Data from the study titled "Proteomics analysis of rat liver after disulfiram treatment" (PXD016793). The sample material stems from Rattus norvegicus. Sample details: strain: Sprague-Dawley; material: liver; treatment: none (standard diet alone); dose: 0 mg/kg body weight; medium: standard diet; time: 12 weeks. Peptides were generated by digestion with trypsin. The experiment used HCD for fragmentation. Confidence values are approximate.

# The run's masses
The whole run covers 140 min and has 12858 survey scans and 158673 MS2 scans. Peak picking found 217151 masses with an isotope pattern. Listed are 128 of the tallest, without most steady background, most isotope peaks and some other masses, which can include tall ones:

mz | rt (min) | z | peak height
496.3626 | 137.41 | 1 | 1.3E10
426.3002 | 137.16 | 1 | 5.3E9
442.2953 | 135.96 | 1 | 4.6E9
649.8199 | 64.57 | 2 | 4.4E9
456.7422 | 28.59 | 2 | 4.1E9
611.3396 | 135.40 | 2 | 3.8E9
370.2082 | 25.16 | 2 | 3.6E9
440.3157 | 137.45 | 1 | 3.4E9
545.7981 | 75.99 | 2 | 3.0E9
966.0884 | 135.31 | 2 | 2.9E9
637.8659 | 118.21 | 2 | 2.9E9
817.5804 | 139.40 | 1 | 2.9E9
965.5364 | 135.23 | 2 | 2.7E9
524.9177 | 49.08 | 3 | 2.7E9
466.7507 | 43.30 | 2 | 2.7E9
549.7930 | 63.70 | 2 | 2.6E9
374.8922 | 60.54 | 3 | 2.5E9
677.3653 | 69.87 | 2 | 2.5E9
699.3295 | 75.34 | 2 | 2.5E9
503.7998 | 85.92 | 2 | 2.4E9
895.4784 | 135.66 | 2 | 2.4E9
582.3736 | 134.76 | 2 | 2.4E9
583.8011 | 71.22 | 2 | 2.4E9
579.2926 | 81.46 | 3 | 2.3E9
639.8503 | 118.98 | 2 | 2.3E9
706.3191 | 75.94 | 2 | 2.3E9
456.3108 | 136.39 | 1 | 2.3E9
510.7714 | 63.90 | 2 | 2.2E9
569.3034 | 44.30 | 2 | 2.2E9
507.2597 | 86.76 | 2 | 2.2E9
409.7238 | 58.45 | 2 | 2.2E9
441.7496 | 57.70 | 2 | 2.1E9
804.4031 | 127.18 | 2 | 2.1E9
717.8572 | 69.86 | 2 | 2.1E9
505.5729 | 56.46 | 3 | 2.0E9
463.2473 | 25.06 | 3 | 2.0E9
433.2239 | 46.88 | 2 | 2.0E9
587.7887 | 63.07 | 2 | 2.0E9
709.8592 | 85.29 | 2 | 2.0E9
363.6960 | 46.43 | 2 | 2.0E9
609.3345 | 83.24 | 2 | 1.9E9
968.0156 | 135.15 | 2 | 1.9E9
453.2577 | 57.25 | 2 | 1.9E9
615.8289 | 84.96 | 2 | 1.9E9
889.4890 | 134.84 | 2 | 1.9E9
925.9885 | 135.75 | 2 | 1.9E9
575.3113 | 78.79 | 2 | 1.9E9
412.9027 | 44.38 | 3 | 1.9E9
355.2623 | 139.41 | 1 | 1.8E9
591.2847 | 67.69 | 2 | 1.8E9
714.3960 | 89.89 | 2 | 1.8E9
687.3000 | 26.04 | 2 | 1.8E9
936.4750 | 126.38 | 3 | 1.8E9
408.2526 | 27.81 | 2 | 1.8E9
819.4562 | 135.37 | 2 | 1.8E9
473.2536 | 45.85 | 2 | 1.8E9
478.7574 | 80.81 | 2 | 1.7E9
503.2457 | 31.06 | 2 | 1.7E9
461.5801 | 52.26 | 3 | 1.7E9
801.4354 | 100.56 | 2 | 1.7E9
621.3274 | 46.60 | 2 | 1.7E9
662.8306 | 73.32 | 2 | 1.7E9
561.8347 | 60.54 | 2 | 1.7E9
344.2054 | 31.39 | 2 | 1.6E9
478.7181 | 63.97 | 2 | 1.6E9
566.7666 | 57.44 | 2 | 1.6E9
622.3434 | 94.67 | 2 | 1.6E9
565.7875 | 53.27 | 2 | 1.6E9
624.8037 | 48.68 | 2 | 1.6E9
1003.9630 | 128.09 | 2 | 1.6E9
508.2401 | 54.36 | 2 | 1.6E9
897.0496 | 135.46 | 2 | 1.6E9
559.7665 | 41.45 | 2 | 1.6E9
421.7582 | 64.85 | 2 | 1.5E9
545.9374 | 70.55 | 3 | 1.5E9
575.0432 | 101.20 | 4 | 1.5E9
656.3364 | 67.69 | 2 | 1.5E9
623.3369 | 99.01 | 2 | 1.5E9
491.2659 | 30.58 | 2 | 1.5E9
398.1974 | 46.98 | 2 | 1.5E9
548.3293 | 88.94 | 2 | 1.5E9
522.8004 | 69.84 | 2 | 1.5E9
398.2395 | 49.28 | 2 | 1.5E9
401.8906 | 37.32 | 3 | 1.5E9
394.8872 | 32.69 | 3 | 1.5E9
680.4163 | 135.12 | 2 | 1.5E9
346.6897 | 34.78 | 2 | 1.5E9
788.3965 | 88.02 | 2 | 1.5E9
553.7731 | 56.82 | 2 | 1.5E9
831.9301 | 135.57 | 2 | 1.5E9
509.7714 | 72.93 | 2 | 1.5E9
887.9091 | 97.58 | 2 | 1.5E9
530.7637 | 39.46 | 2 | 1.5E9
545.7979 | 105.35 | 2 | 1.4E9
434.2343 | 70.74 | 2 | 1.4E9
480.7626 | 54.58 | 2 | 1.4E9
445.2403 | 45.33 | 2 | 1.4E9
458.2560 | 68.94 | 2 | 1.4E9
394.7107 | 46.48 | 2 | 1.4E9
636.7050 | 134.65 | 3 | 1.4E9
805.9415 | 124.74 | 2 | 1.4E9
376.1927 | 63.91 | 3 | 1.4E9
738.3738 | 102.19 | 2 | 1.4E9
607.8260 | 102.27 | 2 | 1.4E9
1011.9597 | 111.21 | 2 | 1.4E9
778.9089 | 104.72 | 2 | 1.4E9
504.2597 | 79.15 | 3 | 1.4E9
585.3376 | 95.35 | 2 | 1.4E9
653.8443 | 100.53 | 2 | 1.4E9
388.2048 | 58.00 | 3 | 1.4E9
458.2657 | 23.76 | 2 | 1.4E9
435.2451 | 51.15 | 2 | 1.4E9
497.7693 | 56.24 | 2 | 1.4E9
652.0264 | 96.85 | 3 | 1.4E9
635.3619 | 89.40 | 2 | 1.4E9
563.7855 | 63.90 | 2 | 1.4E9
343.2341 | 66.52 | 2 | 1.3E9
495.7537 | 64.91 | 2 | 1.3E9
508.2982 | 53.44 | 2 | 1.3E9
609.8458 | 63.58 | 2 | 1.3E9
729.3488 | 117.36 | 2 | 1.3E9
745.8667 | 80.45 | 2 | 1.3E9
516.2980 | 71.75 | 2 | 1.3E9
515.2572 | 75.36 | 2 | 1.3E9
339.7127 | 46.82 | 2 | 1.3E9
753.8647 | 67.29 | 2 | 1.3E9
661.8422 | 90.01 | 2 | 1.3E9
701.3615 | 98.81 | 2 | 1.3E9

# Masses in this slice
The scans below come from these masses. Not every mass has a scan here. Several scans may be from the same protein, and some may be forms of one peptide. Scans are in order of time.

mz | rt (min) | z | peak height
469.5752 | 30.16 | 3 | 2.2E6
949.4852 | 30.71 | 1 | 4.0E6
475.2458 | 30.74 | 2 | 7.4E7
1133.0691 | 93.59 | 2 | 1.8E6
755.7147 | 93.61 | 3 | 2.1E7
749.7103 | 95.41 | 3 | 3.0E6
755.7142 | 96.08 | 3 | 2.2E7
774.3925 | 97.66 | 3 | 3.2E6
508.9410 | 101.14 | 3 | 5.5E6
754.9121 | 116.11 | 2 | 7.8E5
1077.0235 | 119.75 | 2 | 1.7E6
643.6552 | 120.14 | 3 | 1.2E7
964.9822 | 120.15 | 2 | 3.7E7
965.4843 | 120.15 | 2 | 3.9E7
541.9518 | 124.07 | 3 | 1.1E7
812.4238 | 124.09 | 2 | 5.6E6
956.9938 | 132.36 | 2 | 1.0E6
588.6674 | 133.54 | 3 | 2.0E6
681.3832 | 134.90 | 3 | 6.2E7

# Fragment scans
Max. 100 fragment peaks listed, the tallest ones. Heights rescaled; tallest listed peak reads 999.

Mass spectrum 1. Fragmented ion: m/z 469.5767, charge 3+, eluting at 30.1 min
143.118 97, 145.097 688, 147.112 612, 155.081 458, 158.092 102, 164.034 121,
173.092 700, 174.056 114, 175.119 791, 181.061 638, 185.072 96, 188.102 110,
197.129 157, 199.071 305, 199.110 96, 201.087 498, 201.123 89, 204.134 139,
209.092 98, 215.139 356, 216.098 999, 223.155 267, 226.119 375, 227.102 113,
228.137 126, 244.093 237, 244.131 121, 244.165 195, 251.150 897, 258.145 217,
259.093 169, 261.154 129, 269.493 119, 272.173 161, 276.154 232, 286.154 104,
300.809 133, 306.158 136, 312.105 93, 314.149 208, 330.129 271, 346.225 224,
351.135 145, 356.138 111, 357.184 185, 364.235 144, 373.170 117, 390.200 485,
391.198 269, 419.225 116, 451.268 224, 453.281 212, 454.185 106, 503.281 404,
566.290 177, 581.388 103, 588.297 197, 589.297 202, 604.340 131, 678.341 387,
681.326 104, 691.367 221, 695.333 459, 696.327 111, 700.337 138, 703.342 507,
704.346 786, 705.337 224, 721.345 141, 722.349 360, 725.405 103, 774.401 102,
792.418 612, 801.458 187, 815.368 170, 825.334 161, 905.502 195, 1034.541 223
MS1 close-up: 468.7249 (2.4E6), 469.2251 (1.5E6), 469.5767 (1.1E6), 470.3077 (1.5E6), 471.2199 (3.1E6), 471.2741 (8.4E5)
Peptide candidates:
1) ATAEEITSK(+57.02)TGNK: likely
Annotated peaks:
* 173.092 = b2+
* 145.097 = a2+
* 147.112 = y1+
* 792.418 = y7+
* 155.081 = b2-H2O+
* 226.119 = b3-H2O+
* 330.129 = int. AEE
* 1034.541 = y9+
* 691.367 = y6+
* 905.502 = y8+
* 604.340 = y5+
* 261.154 = y2+
* 244.131 = b3+
* 373.170 = b4+
* 419.225 = y4+
* 774.401 = y7-H2O+

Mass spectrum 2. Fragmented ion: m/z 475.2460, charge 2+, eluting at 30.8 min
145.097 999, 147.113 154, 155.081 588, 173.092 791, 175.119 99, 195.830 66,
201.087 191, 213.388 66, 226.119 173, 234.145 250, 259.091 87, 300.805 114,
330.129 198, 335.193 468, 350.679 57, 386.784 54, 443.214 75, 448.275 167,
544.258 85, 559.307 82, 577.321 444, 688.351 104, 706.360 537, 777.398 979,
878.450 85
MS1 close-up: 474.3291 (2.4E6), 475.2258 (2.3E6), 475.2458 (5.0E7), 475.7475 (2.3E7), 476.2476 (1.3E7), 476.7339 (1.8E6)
Peptide candidates:
1) ATAEEITSK: near certain
Annotated peaks:
* 145.097 = a2+
* 777.398 = y7+
* 173.092 = b2+
* 155.081 = b2-H2O+
* 706.360 = y6+
* 335.193 = y3+
* 577.321 = y5+
* 234.145 = y2+
* 330.129 = int. AEE
* 201.087 = int. AE
* 226.119 = b3-H2O+
* 448.275 = y4+
* 147.113 = y1+
* 688.351 = y6-H2O+
* 259.091 = int. EE
* 878.450 = y8+
* 559.307 = y5-H2O+
* 443.214 = int. AEEI

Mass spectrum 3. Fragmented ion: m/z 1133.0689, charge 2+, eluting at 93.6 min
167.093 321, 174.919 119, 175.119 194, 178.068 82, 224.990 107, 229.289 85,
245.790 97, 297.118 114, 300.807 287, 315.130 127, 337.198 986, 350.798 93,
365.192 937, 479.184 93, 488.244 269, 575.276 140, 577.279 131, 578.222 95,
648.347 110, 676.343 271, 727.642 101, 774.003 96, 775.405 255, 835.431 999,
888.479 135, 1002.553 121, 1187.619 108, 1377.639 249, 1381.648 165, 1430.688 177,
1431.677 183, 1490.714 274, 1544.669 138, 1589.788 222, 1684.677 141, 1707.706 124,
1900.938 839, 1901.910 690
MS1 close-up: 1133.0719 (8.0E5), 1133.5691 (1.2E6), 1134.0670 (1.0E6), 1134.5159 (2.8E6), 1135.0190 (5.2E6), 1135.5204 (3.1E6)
Peptide candidates:
1) VAGHPDVVINNAAGN(+0.98)FISPSER: near certain
Annotated peaks:
* 835.431 = y7+
* 337.198 = a4+
* 365.192 = b4+
* 1900.938 = y18+
* 1490.714 = y14+
* 676.343 = b7+
* 488.244 = y4+
* 775.405 = b8+
* 1377.639 = y13+
* 1589.788 = y15+
* 175.119 = y1+
* 1430.688 = b15+
* 575.276 = y5+
* 888.479 = b9+
* 577.279 = b6+
* 315.130 = int. AAGN(+0.98)
* 1002.553 = b10+
* 648.347 = a7+
* 1187.619 = b12+

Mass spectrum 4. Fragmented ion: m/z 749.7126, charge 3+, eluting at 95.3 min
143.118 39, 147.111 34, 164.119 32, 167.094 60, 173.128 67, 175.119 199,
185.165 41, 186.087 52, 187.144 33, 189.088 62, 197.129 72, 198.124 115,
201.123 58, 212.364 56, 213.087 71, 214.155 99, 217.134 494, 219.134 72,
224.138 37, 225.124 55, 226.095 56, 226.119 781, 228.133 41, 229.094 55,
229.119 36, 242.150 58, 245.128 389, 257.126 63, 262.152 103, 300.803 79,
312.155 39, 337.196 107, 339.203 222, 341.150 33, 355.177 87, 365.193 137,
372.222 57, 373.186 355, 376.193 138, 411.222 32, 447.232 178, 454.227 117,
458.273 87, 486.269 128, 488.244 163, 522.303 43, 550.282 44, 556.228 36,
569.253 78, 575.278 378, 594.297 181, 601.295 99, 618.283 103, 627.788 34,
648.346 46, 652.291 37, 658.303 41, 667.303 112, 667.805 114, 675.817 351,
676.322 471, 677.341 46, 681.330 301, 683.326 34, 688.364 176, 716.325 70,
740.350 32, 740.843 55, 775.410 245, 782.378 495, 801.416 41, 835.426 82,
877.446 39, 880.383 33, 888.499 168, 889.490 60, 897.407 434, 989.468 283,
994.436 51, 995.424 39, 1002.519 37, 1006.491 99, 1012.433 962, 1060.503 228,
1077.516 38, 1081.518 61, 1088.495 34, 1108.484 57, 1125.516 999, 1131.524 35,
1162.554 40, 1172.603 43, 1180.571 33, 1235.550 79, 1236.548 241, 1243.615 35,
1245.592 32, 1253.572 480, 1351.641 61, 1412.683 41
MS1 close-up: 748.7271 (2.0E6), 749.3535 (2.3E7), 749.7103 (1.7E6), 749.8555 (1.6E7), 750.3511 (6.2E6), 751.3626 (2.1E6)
Peptide candidates: unidentified

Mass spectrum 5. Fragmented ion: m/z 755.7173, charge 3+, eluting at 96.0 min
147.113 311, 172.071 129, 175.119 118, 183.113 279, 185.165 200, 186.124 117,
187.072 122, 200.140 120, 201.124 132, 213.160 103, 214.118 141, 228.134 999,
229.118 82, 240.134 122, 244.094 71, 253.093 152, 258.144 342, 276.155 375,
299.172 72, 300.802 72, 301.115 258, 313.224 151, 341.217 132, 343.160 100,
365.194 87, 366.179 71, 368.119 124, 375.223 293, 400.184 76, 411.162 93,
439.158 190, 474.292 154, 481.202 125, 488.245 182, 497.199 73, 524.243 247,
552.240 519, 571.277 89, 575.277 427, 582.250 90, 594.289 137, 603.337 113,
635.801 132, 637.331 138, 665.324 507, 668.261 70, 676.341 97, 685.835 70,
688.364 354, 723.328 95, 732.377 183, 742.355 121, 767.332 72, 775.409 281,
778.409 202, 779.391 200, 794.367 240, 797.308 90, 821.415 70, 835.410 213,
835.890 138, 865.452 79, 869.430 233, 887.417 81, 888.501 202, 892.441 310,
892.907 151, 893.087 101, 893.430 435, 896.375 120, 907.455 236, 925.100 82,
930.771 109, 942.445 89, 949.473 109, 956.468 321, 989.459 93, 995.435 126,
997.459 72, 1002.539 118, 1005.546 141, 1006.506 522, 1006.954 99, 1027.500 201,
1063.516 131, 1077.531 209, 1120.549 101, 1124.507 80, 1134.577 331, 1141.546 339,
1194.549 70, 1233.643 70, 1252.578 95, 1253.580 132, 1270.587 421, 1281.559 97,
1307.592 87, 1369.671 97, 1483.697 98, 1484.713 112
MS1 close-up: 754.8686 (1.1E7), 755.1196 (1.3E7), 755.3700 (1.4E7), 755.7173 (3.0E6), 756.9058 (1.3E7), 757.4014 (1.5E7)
Peptide candidates:
1) VAGHPDVVINNAAGNFISPSER selected as M+1: toss-up
2) VAGHPDVVINN(+0.98)AAGNFISPSER: long shot
Either deamidation, or the instrument picked a heavier isotope.
Annotated peaks under the best match:
* 228.134 = b3+
* 1006.506 = y9+
* 893.430 = y17-NH3++
* 575.277 = y5+
* 688.364 = y6+
* 775.409 = b8+
* 1077.531 = y10+
* 888.501 = b9+
* 488.245 = y4+
* 200.140 = a3+
* 1002.539 = b10+
* 175.119 = y1+
* 949.473 = y8+
* 676.341 = b7+
* 989.459 = y9-NH3+
* 365.194 = b4+

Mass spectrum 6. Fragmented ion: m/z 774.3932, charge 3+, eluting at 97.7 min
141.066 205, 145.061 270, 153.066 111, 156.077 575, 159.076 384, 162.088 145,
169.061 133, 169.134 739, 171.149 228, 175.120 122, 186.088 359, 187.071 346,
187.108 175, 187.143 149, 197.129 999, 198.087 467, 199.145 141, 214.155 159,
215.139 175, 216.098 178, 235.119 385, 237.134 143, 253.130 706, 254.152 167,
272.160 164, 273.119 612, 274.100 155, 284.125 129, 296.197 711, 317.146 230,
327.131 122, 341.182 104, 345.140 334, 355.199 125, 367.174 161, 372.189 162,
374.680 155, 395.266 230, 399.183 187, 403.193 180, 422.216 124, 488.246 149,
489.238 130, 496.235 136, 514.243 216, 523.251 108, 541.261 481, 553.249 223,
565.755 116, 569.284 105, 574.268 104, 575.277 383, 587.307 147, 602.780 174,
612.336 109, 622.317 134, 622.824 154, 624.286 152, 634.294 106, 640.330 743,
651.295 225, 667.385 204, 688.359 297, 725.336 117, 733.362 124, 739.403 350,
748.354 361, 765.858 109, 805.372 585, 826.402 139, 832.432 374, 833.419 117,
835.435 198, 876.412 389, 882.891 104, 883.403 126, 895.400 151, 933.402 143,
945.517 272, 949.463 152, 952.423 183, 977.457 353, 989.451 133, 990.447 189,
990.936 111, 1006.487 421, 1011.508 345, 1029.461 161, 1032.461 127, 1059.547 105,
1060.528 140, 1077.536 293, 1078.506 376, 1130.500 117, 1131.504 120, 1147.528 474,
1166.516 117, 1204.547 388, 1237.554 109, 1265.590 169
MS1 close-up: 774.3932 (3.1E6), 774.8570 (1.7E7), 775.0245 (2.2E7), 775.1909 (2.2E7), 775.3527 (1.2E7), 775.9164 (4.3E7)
Peptide candidates:
1) VAGH(+57.02)PDVVINNAAGNFISPSER: long shot
Annotated peaks:
* 1006.487 = y9+
* 575.277 = y5+
* 832.432 = b8+
* 688.359 = y6+
* 1077.536 = y10+
* 945.517 = b9+
* 835.435 = y7+
* 622.824 = b12++
* 949.463 = y8+
* 488.246 = y4+
* 587.307 = b11++
* 733.362 = b7+
* 422.216 = b4+
* 175.120 = y1+
* 634.294 = b6+
* 1059.547 = b10+

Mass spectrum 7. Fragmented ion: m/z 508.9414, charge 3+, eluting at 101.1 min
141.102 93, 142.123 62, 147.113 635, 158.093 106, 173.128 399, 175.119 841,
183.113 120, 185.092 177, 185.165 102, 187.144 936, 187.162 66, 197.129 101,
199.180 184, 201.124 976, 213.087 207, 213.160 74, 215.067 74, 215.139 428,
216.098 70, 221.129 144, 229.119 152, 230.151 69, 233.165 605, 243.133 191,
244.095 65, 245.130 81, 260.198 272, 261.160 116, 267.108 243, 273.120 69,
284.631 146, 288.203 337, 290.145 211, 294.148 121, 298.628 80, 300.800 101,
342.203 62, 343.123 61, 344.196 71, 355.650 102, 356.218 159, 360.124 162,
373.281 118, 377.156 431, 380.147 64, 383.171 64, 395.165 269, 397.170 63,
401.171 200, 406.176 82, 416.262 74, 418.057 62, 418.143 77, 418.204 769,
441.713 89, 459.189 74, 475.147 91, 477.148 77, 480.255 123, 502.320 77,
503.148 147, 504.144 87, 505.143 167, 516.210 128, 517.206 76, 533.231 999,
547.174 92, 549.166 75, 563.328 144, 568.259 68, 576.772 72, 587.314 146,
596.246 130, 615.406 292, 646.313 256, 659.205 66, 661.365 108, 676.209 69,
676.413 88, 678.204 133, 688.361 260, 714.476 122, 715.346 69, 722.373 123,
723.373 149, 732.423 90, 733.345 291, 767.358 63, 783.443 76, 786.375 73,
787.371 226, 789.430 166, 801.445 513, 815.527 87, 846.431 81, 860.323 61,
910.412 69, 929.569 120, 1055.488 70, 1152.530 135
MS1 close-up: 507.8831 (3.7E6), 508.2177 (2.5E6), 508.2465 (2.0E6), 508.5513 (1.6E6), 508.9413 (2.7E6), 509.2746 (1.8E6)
Peptide candidates:
1) PDM(+15.99)VHNTVLELIK: near certain
Annotated peaks:
* 187.144 = y3++
* 147.113 = y1+
* 615.406 = y5+
* 260.198 = y2+
* 213.087 = b2+
* 185.092 = a2+
* 360.124 = b3+
* 356.218 = int. LEL
* 1152.530 = b10+
* 596.246 = b5+
* 714.476 = y6+
* 929.569 = y8+
* 373.281 = y3+
* 355.650 = b6++
* 815.527 = y7+
* 406.176 = b7++
* 298.628 = b5++
* 502.320 = y4+
* 459.189 = b4+
* 576.772 = b10++
* 910.412 = b8+
* 568.259 = b10-NH3++
* 397.170 = b7-H2O++
* 342.203 = int. VLE

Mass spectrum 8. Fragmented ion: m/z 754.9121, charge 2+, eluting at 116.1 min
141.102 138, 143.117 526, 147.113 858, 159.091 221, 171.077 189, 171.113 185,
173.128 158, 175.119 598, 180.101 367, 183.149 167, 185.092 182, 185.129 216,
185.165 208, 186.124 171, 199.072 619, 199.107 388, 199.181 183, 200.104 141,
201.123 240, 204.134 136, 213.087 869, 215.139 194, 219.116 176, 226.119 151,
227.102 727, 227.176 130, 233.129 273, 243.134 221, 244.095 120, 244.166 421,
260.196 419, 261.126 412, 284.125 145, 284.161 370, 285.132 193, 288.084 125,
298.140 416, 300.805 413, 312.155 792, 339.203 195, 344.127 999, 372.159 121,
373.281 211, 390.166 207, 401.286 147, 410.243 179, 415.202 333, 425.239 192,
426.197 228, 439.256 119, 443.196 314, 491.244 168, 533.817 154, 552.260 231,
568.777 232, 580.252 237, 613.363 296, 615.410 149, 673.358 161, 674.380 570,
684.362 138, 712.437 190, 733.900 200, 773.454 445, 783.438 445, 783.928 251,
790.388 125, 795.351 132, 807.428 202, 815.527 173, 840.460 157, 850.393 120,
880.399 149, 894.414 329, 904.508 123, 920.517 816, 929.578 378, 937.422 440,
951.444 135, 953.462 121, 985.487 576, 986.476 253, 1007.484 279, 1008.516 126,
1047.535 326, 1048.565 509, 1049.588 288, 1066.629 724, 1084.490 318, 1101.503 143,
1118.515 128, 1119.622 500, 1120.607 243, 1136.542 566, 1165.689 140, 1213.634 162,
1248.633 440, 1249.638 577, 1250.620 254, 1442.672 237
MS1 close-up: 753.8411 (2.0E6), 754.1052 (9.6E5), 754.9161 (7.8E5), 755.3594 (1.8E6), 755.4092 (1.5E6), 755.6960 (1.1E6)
Relative to scan 7, the neutral mass is about 15.99 Da lighter. The peaks in common include scan 7's b2+, y1+, y2+, y3+, y5+, y7+ and y8+. Moved by the same mass: scan 7's b3+ to 344.127, b4+ to 443.196, b5+ to 580.252, b8+ to 894.414, b10+ to 1136.542.
Peptide candidates:
1) PDMVHNTVLELIK: near certain
Annotated peaks:
* 344.127 = b3+
* 213.087 = b2+
* 147.113 = y1+
* 1066.629 = y9+
* 1249.638 = b11+
* 1136.542 = b10+
* 260.196 = y2+
* 929.578 = y8+
* 415.202 = a4+
* 894.414 = b8+
* 443.196 = b4+
* 1049.588 = y9-NH3+
* 1007.484 = b9+
* 580.252 = b5+
* 568.777 = b10++
* 552.260 = a5+
* 373.281 = y3+
* 185.092 = a2+
* 815.527 = y7+
* 673.358 = b12-NH3++
* 533.817 = y9++
* 615.410 = y5+
* 1165.689 = y10+
* 795.351 = b7+
* 1118.515 = b10-H2O+

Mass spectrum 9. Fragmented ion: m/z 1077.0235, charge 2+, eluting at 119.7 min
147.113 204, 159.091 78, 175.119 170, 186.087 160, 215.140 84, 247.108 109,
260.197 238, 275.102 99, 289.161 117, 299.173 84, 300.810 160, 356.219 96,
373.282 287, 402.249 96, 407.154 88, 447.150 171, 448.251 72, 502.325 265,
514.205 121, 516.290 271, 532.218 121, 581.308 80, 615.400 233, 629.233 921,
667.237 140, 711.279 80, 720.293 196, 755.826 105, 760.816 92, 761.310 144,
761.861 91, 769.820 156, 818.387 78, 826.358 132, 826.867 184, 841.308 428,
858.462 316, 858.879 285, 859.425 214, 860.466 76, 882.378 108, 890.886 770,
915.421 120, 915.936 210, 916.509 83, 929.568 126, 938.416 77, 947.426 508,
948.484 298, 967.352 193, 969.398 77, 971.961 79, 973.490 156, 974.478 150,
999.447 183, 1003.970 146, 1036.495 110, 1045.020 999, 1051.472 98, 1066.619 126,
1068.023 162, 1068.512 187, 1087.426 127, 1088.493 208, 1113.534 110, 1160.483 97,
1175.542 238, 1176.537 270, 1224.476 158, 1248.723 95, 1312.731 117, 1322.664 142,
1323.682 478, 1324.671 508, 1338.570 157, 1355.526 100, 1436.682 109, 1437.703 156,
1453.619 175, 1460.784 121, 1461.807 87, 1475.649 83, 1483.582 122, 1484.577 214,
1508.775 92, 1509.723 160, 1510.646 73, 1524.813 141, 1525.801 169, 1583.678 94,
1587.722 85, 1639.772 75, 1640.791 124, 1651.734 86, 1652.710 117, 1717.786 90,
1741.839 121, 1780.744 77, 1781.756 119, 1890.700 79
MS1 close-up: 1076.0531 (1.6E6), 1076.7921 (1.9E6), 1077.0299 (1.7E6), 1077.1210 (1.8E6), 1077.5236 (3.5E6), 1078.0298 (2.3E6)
Compared with scan 7, the neutral mass is about 628.23 Da heavier. The peaks in common include that scan's y1+, y2+, y3+, y4+, y5+ and y8+. Moved by the same mass, divided by the ion's charge: that scan's b2+ to 841.308 (b7+ here), b4+ to 1087.426 (b9+ here), b5+ to 1224.476 (b10+ here), b7++ to 720.293 (b12++ here), b10+ to 1780.744 (b15+ here).
Peptide candidates:
1) C(+39.99)DVRDPDM(+15.99)VHNTVLELIK: likely
Annotated peaks:
* 1045.020 = precursor-CH4SO++
* 629.233 = b5+
* 890.886 = b15++
* 947.426 = b16++
* 841.308 = b7+
* 373.282 = y3+
* 502.325 = y4+
* 260.197 = y2+
* 615.400 = y5+
* 147.113 = y1+
* 720.293 = b12++
* 1068.512 = precursor-NH3++
* 826.867 = b14++ isotope
* 1068.023 = precursor-H2O++
* 1224.476 = b10+
* 769.820 = b13++
* 1003.970 = b17++
* 761.310 = b13-NH3++
* 1524.813 = y13+
* 826.358 = b14++
* 1087.426 = b9+
* 929.568 = y8+
* 1066.619 = y9+
* 514.205 = b4+
* 1781.756 = b15+ isotope
* 1312.731 = y11+
* 882.378 = b15-NH3++
* 1160.483 = b10-CH4SO+
* 356.219 = int. LEL
* 1248.723 = y11-CH4SO+
* 760.816 = b13-H2O++
* 1651.734 = b14+
* 1587.722 = b14-CH4SO+
* 711.279 = b12-H2O++
* 1780.744 = b15+
* 938.416 = b16-H2O++

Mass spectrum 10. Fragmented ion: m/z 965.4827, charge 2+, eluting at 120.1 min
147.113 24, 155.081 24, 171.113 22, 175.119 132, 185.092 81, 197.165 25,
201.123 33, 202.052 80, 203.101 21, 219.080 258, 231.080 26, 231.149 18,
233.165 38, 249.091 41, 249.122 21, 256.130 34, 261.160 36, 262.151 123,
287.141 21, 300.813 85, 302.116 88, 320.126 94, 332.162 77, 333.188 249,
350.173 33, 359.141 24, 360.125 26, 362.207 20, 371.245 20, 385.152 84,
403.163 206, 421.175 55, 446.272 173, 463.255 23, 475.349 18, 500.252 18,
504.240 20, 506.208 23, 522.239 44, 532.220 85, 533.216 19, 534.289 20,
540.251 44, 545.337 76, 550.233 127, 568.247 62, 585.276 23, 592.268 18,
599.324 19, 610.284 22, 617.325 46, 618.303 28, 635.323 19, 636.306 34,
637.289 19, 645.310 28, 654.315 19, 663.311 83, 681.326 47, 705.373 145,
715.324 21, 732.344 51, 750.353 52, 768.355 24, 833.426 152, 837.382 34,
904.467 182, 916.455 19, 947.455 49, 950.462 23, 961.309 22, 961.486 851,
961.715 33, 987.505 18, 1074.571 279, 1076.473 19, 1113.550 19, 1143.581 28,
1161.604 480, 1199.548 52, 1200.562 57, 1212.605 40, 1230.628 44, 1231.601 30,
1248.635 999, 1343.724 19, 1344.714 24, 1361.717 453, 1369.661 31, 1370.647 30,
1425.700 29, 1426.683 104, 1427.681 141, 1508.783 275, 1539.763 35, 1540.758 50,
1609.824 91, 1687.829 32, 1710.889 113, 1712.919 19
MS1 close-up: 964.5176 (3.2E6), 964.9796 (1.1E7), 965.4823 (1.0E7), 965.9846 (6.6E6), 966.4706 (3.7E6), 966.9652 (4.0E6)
Peptide candidates:
1) AM(+15.99)TTFLSSLGAQC(+57.02)VIASR selected as M+1: near certain
Annotated peaks:
* 1248.635 = y12+
* 961.486 = y9+
* 1161.604 = y11+
* 1361.717 = y13+
* 1074.571 = y10+
* 1508.783 = y14+
* 219.080 = b2+
* 333.188 = y3+
* 403.163 = b4-H2O+
* 904.467 = y8+
* 446.272 = y4+
* 833.426 = y7+
* 705.373 = y6+
* 175.119 = y1+
* 550.233 = b5-H2O+
* 262.151 = y2+
* 1710.889 = y16+
* 320.126 = b3+
* 1609.824 = y15+
* 302.116 = b3-H2O+
* 663.311 = b6-H2O+
* 185.092 = int. TT-H2O
* 332.162 = int. TTF-H2O
* 545.337 = y5+
* 568.247 = b5+
* 421.175 = b4+
* 750.353 = b7-H2O+
* 681.326 = b6+
* 617.325 = b6-CH4SO+
* 1230.628 = y12-H2O+
* 540.251 = a5+
* 249.091 = int. M(+15.99)T
* 233.165 = int. FL-CO
* 261.160 = int. FL
* 256.130 = b3-CH4SO+
* 837.382 = b8-H2O+
* 350.173 = int. TTF
* 201.123 = int. LS
* 1231.601 = y12-NH3+
* 1143.581 = y11-H2O+
* 231.080 = int. M(+15.99)T-H2O
* 768.355 = b7+
* 155.081 = b2-CH4SO+
* 950.462 = b9-H2O+
* 463.255 = int. TTFL
* 171.113 = int. LG
* 203.101 = int. TT
* 249.122 = int. TF
* 362.207 = int. TFL
* 1343.724 = y13-H2O+

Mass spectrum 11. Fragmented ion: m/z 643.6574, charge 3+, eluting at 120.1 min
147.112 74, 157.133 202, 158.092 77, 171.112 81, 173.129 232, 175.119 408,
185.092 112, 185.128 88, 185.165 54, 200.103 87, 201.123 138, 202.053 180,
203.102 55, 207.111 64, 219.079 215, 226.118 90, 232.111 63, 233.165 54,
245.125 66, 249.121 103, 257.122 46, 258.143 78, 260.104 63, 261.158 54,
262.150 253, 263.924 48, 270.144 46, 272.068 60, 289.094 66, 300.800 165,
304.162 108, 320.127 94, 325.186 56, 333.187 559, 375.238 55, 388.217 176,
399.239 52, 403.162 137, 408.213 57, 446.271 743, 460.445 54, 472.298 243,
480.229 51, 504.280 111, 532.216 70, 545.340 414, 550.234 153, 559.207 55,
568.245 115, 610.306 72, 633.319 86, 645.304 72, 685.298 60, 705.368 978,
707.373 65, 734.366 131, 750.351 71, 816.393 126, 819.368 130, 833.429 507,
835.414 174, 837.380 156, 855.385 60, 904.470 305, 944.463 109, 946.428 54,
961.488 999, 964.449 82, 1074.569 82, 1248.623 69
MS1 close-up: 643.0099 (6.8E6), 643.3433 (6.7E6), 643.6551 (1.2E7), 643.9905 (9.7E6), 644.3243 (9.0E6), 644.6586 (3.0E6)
Peptide candidates:
1) AM(+15.99)TTFLSSLGAQC(+57.02)VIASR: near certain
Annotated peaks:
* 961.488 = y9+
* 705.368 = y6+
* 446.271 = y4+
* 333.187 = y3+
* 833.429 = y7+
* 545.340 = y5+
* 175.119 = y1+
* 904.470 = y8+
* 262.150 = y2+
* 173.129 = int. LS-CO
* 219.079 = b2+
* 157.133 = int. IA-CO
* 837.380 = b8-H2O+
* 550.234 = b5-H2O+
* 201.123 = int. LS
* 403.162 = b4-H2O+
* 816.393 = y7-NH3+
* 568.245 = b5+
* 185.092 = int. TT-H2O
* 944.463 = y9-NH3+
* 249.121 = int. TF
* 320.127 = b3+
* 185.128 = int. IA
* 200.103 = int. AQ
* 1074.569 = y10+
* 171.112 = int. LG
* 258.143 = int. SLG
* 158.092 = y1-NH3+
* 750.351 = b7-H2O+
* 1248.623 = y12+
* 245.125 = y2-NH3+
* 289.094 = int. QC(+57.02)
* 232.111 = int. C(+57.02)V-CO
* 260.104 = int. C(+57.02)V
* 855.385 = b8+
* 408.213 = y7-H2O++
* 203.102 = int. TT
* 233.165 = int. FL-CO
* 261.158 = int. FL
* 257.122 = int. GAQ
Likely also present: KLFIGGLSFETTEESLR [z=3] - y4+ 504.280, y5+ 633.319, y6+ 734.366, y7+ 835.414

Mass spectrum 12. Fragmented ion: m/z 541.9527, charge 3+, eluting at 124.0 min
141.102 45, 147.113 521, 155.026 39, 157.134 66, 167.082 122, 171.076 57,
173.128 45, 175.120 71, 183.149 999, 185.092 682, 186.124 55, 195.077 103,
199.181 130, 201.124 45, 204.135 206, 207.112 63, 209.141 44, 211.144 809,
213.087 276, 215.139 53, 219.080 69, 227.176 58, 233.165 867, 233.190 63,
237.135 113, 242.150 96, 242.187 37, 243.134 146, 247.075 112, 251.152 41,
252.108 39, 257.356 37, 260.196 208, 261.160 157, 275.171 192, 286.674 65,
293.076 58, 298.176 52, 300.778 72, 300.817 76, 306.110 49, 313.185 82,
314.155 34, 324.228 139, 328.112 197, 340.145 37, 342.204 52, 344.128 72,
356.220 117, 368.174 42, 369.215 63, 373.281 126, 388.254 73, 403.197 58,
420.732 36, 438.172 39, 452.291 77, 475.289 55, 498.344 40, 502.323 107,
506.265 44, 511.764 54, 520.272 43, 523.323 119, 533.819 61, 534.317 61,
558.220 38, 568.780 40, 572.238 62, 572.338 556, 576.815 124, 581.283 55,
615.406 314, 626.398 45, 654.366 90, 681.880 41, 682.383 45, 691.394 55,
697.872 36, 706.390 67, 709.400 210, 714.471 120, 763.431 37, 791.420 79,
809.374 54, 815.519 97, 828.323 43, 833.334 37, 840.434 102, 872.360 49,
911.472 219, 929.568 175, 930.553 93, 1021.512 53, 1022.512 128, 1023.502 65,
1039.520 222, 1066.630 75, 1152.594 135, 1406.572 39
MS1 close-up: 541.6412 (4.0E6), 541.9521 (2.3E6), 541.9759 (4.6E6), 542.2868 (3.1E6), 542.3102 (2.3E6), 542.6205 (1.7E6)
Relative to scan 8, the neutral mass is about 115.03 Da heavier. The peaks in common include scan 8's y1+, y2+, y3+, y5+, y7+, y8+, y9+ and y9++. Shifted by that mass: scan 8's b2+ to 328.112 (b3+ here), b4+ to 558.220 (b5+ here).
Peptide candidates:
1) DPDMVHNTVLELIK: near certain
Annotated peaks:
* 185.092 = a2+
* 147.113 = y1+
* 615.406 = y5+
* 213.087 = b2+
* 260.196 = y2+
* 328.112 = b3+
* 929.568 = y8+
* 373.281 = y3+
* 714.471 = y6+
* 356.220 = int. LEL
* 502.323 = y4+
* 195.077 = b2-H2O+
* 815.519 = y7+
* 1066.630 = y9+
* 344.128 = int. PDM
* 706.390 = y12++
* 534.317 = y9++ isotope
* 533.819 = y9++
* 342.204 = int. VLE
* 368.174 = int. MVH
* 558.220 = b5+
* 242.187 = y2-H2O+
* 697.872 = y12-NH3++
Likely also present: LFPLIQAMHPSLAGK [z=3] - y2+ 204.135, b2+ 261.160, y3+ 275.171, y4+ 388.254, y5+ 475.289, y6+ 572.338, y7+ 709.400, y8+ 840.434, y9+ 911.472

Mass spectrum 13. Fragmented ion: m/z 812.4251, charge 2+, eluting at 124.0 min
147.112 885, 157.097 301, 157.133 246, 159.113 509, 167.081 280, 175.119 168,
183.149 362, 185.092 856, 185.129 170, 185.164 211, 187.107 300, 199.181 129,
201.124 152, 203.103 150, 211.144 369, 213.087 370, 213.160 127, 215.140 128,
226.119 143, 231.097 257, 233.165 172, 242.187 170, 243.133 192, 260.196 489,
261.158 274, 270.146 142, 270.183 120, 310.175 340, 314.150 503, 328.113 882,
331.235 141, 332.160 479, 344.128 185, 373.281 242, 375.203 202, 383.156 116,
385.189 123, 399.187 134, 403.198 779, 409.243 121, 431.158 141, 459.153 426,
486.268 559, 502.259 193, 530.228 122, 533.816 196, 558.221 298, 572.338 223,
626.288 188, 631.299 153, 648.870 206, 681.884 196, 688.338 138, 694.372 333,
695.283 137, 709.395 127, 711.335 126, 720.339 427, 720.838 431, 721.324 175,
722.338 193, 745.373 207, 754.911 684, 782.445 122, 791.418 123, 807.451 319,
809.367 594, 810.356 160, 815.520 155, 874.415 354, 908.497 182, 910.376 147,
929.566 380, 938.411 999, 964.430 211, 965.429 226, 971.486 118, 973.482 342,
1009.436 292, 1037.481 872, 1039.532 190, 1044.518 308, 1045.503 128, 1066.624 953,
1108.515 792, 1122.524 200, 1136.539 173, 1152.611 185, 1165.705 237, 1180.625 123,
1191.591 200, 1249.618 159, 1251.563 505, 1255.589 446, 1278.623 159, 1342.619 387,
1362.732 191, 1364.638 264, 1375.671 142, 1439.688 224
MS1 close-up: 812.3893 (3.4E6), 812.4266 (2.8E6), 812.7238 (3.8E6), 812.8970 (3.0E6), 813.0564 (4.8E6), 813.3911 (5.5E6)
Same neutral mass as scan 12, in a different charge state and at about the same time. Shared peaks include scan 12's b5+, y1+, y2+, y3+, y7+, y8+, y9+ and y9++.
Peptide candidates:
1) DPDMVHNTVLELIK: near certain
Annotated peaks:
* 1066.624 = y9+
* 147.112 = y1+
* 328.113 = b3+
* 185.092 = a2+
* 754.911 = y13++
* 1251.563 = b11+
* 260.196 = y2+
* 459.153 = b4+
* 929.566 = y8+
* 213.087 = b2+
* 558.221 = b5+
* 1009.436 = b9+
* 1364.638 = b12+
* 373.281 = y3+
* 648.870 = y11++
* 1122.524 = b10+
* 533.816 = y9++
* 626.288 = b11++
* 344.128 = int. PDM
* 242.187 = y2-H2O+
* 815.520 = y7+
* 910.376 = b8+
* 431.158 = a4+
* 695.283 = b6+
* 530.228 = a5+

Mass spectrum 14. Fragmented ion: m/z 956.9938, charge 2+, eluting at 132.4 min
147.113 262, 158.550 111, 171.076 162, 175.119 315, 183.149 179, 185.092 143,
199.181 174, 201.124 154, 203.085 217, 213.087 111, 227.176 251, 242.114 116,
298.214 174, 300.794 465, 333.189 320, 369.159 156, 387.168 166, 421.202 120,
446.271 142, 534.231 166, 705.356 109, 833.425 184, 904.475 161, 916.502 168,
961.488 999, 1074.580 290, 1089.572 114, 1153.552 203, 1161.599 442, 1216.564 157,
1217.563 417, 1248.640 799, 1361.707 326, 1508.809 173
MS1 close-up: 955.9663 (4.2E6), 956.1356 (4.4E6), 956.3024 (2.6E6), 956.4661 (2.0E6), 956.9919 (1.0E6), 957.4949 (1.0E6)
Compared with scan 11, the neutral mass is about 15.98 Da lighter. Recurring here: scan 11's y1+, y3+, y4+, y7+, y8+, y9+, y10+ and y12+.
Peptide candidates:
1) AMTTFLSSLGAQC(+57.02)VIASR: very likely
Annotated peaks:
* 961.488 = y9+
* 1248.640 = y12+
* 1161.599 = y11+
* 1361.707 = y13+
* 333.189 = y3+
* 175.119 = y1+
* 1074.580 = y10+
* 203.085 = b2+
* 833.425 = y7+
* 1508.809 = y14+
* 387.168 = b4-H2O+
* 534.231 = b5-H2O+
* 904.475 = y8+
* 201.124 = int. LS
* 446.271 = y4+

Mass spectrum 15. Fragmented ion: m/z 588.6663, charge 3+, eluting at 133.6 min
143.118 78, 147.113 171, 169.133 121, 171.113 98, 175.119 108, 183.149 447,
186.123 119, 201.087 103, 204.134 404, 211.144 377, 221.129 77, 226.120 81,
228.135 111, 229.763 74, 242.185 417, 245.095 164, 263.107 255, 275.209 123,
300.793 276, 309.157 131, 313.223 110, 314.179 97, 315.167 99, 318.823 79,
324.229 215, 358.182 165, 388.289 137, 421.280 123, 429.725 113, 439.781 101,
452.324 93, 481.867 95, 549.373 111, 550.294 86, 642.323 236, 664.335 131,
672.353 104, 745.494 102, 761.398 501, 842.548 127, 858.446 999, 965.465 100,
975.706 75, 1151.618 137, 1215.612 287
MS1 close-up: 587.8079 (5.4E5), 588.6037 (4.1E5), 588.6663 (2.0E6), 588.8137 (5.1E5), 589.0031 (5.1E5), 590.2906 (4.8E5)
Peptide candidates:
1) PPILKPM(+15.99)LPPNAFQGK: very likely
Annotated peaks:
* 858.446 = y8+
* 761.398 = y7+
* 204.134 = y2+
* 1215.612 = y11+
* 324.229 = int. PIL
* 147.113 = y1+
* 1151.618 = y11-CH4SO+
* 309.157 = int. PPN
* 664.335 = y6+
* 842.548 = b8-CH4SO+
* 421.280 = b4+
* 186.123 = y2-H2O+
* 429.725 = y8++
* 549.373 = b5+
* 672.353 = y12++
* 315.167 = y3-NH3+
* 314.179 = y3-H2O+
* 452.324 = int. PILK
* 550.294 = y5+

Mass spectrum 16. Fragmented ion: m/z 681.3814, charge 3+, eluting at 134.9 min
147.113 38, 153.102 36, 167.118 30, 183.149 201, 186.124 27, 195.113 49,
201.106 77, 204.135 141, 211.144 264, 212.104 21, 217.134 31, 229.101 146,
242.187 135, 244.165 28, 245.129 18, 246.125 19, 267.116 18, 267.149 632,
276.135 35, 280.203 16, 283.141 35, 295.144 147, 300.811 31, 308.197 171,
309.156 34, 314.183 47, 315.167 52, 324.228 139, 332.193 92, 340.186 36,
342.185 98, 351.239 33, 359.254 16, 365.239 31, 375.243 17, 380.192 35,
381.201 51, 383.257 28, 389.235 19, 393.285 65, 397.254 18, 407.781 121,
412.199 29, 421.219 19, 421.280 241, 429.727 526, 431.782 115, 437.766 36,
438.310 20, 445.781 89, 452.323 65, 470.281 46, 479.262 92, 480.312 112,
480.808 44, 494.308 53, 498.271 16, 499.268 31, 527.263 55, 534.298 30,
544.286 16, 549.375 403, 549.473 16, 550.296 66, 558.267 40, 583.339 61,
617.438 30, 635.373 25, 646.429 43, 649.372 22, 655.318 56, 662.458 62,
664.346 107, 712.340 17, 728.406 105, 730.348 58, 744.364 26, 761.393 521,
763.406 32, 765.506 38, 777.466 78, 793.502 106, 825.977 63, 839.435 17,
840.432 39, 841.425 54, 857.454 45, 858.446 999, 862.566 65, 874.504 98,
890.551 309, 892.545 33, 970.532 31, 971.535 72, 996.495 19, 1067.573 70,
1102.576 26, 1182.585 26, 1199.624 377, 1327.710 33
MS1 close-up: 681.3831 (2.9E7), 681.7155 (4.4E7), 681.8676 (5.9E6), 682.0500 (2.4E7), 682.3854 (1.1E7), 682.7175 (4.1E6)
Relative to scan 15, the neutral mass is about 278.15 Da heavier. Recurring here: that scan's y1+, y2+, y5+, y6+, y7+, y8+ and y8++.
Peptide candidates:
1) FFPPILKPMLPPNAFQGK: near certain
Annotated peaks:
* 858.446 = y8+
* 267.149 = a2+
* 429.727 = y8++
* 761.393 = y7+
* 549.375 = int. PPILK
* 1199.624 = y11+
* 211.144 = int. PI
* 421.280 = int. PPIL
* 183.149 = int. PI-CO
* 308.197 = int. PPI
* 295.144 = b2+
* 229.101 = int. PM
* 204.135 = y2+
* 324.228 = int. PIL
* 242.187 = int. LK
* 664.346 = y6+
* 874.504 = y16++
* 342.185 = int. PML
* 479.262 = y4+
* 332.193 = y3+
* 201.106 = int. PM-CO
* 971.535 = y9+
* 550.296 = y5+
* 452.323 = int. PILK
* 825.977 = y15++
* 583.339 = y16+++
* 655.318 = int. PPNAFQ
* 527.263 = int. PPNAF
* 841.425 = y8-NH3+
* 315.167 = y3-NH3+
* 381.201 = y7++
* 195.113 = int. PP
* 314.183 = y3-H2O+
* 470.281 = int. LKPM
* 646.429 = int. PPILKP
* 558.267 = int. PNAFQ
* 147.113 = y1+
* 380.192 = int. PPNA
* 283.141 = int. PNA
* 276.135 = int. FQ
* 309.156 = int. PPN
* 1327.710 = y12+
* 217.134 = int. FP-CO
* 167.118 = int. PP-CO
* 186.124 = y2-H2O+
* 1102.576 = y10+
* 744.364 = y7-NH3+
* 212.104 = int. PN
* 421.219 = y8-NH3++
* 245.129 = int. FP

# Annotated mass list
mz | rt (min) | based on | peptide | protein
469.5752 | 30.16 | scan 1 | ATAEEITSK(+57.02)TGNK (uncertain) | Decr1, if the peptide is right
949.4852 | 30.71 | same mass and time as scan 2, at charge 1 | ATAEEITSK | Decr1
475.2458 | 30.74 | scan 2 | ATAEEITSK | Decr1
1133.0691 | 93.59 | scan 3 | VAGHPDVVINNAAGN(+0.98)FISPSER | Decr1
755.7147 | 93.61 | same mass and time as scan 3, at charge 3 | VAGHPDVVINNAAGN(+0.98)FISPSER | Decr1
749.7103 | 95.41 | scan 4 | unknown | -
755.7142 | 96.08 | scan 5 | VAGHPDVVINNAAGNFISPSER selected as M+1 (uncertain) | Decr1
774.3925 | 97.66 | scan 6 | VAGH(+57.02)PDVVINNAAGNFISPSER (only a guess) | Decr1, if the peptide is right
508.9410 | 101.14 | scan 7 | PDM(+15.99)VHNTVLELIK | Decr1
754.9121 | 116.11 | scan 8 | PDMVHNTVLELIK | Decr1
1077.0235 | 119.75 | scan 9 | C(+39.99)DVRDPDM(+15.99)VHNTVLELIK (uncertain) | Decr1, if the peptide is right
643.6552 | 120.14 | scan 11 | AM(+15.99)TTFLSSLGAQC(+57.02)VIASR | Decr1
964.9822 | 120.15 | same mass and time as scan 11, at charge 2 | AM(+15.99)TTFLSSLGAQC(+57.02)VIASR | Decr1
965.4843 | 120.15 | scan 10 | AM(+15.99)TTFLSSLGAQC(+57.02)VIASR selected as M+1 | Decr1
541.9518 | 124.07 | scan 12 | DPDMVHNTVLELIK | Decr1
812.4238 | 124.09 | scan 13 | DPDMVHNTVLELIK | Decr1
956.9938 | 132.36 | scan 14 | AMTTFLSSLGAQC(+57.02)VIASR | Decr1
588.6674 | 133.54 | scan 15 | PPILKPM(+15.99)LPPNAFQGK | Decr1
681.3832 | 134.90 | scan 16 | FFPPILKPMLPPNAFQGK | Decr1

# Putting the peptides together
- Scans 2, 3, 5, 7, 8, 10, 11, 12, 13, 14, 15 and 16: 7 peptides of 2,4-dienoyl-CoA reductase [(3E)-enoyl-CoA-producing], mitochondrial (Decr1, Q64591). These scans cover residues 43-60, 74-91, 98-106 and 120-155 of its 335 residues. Scans 1, 6 and 9 may belong here too.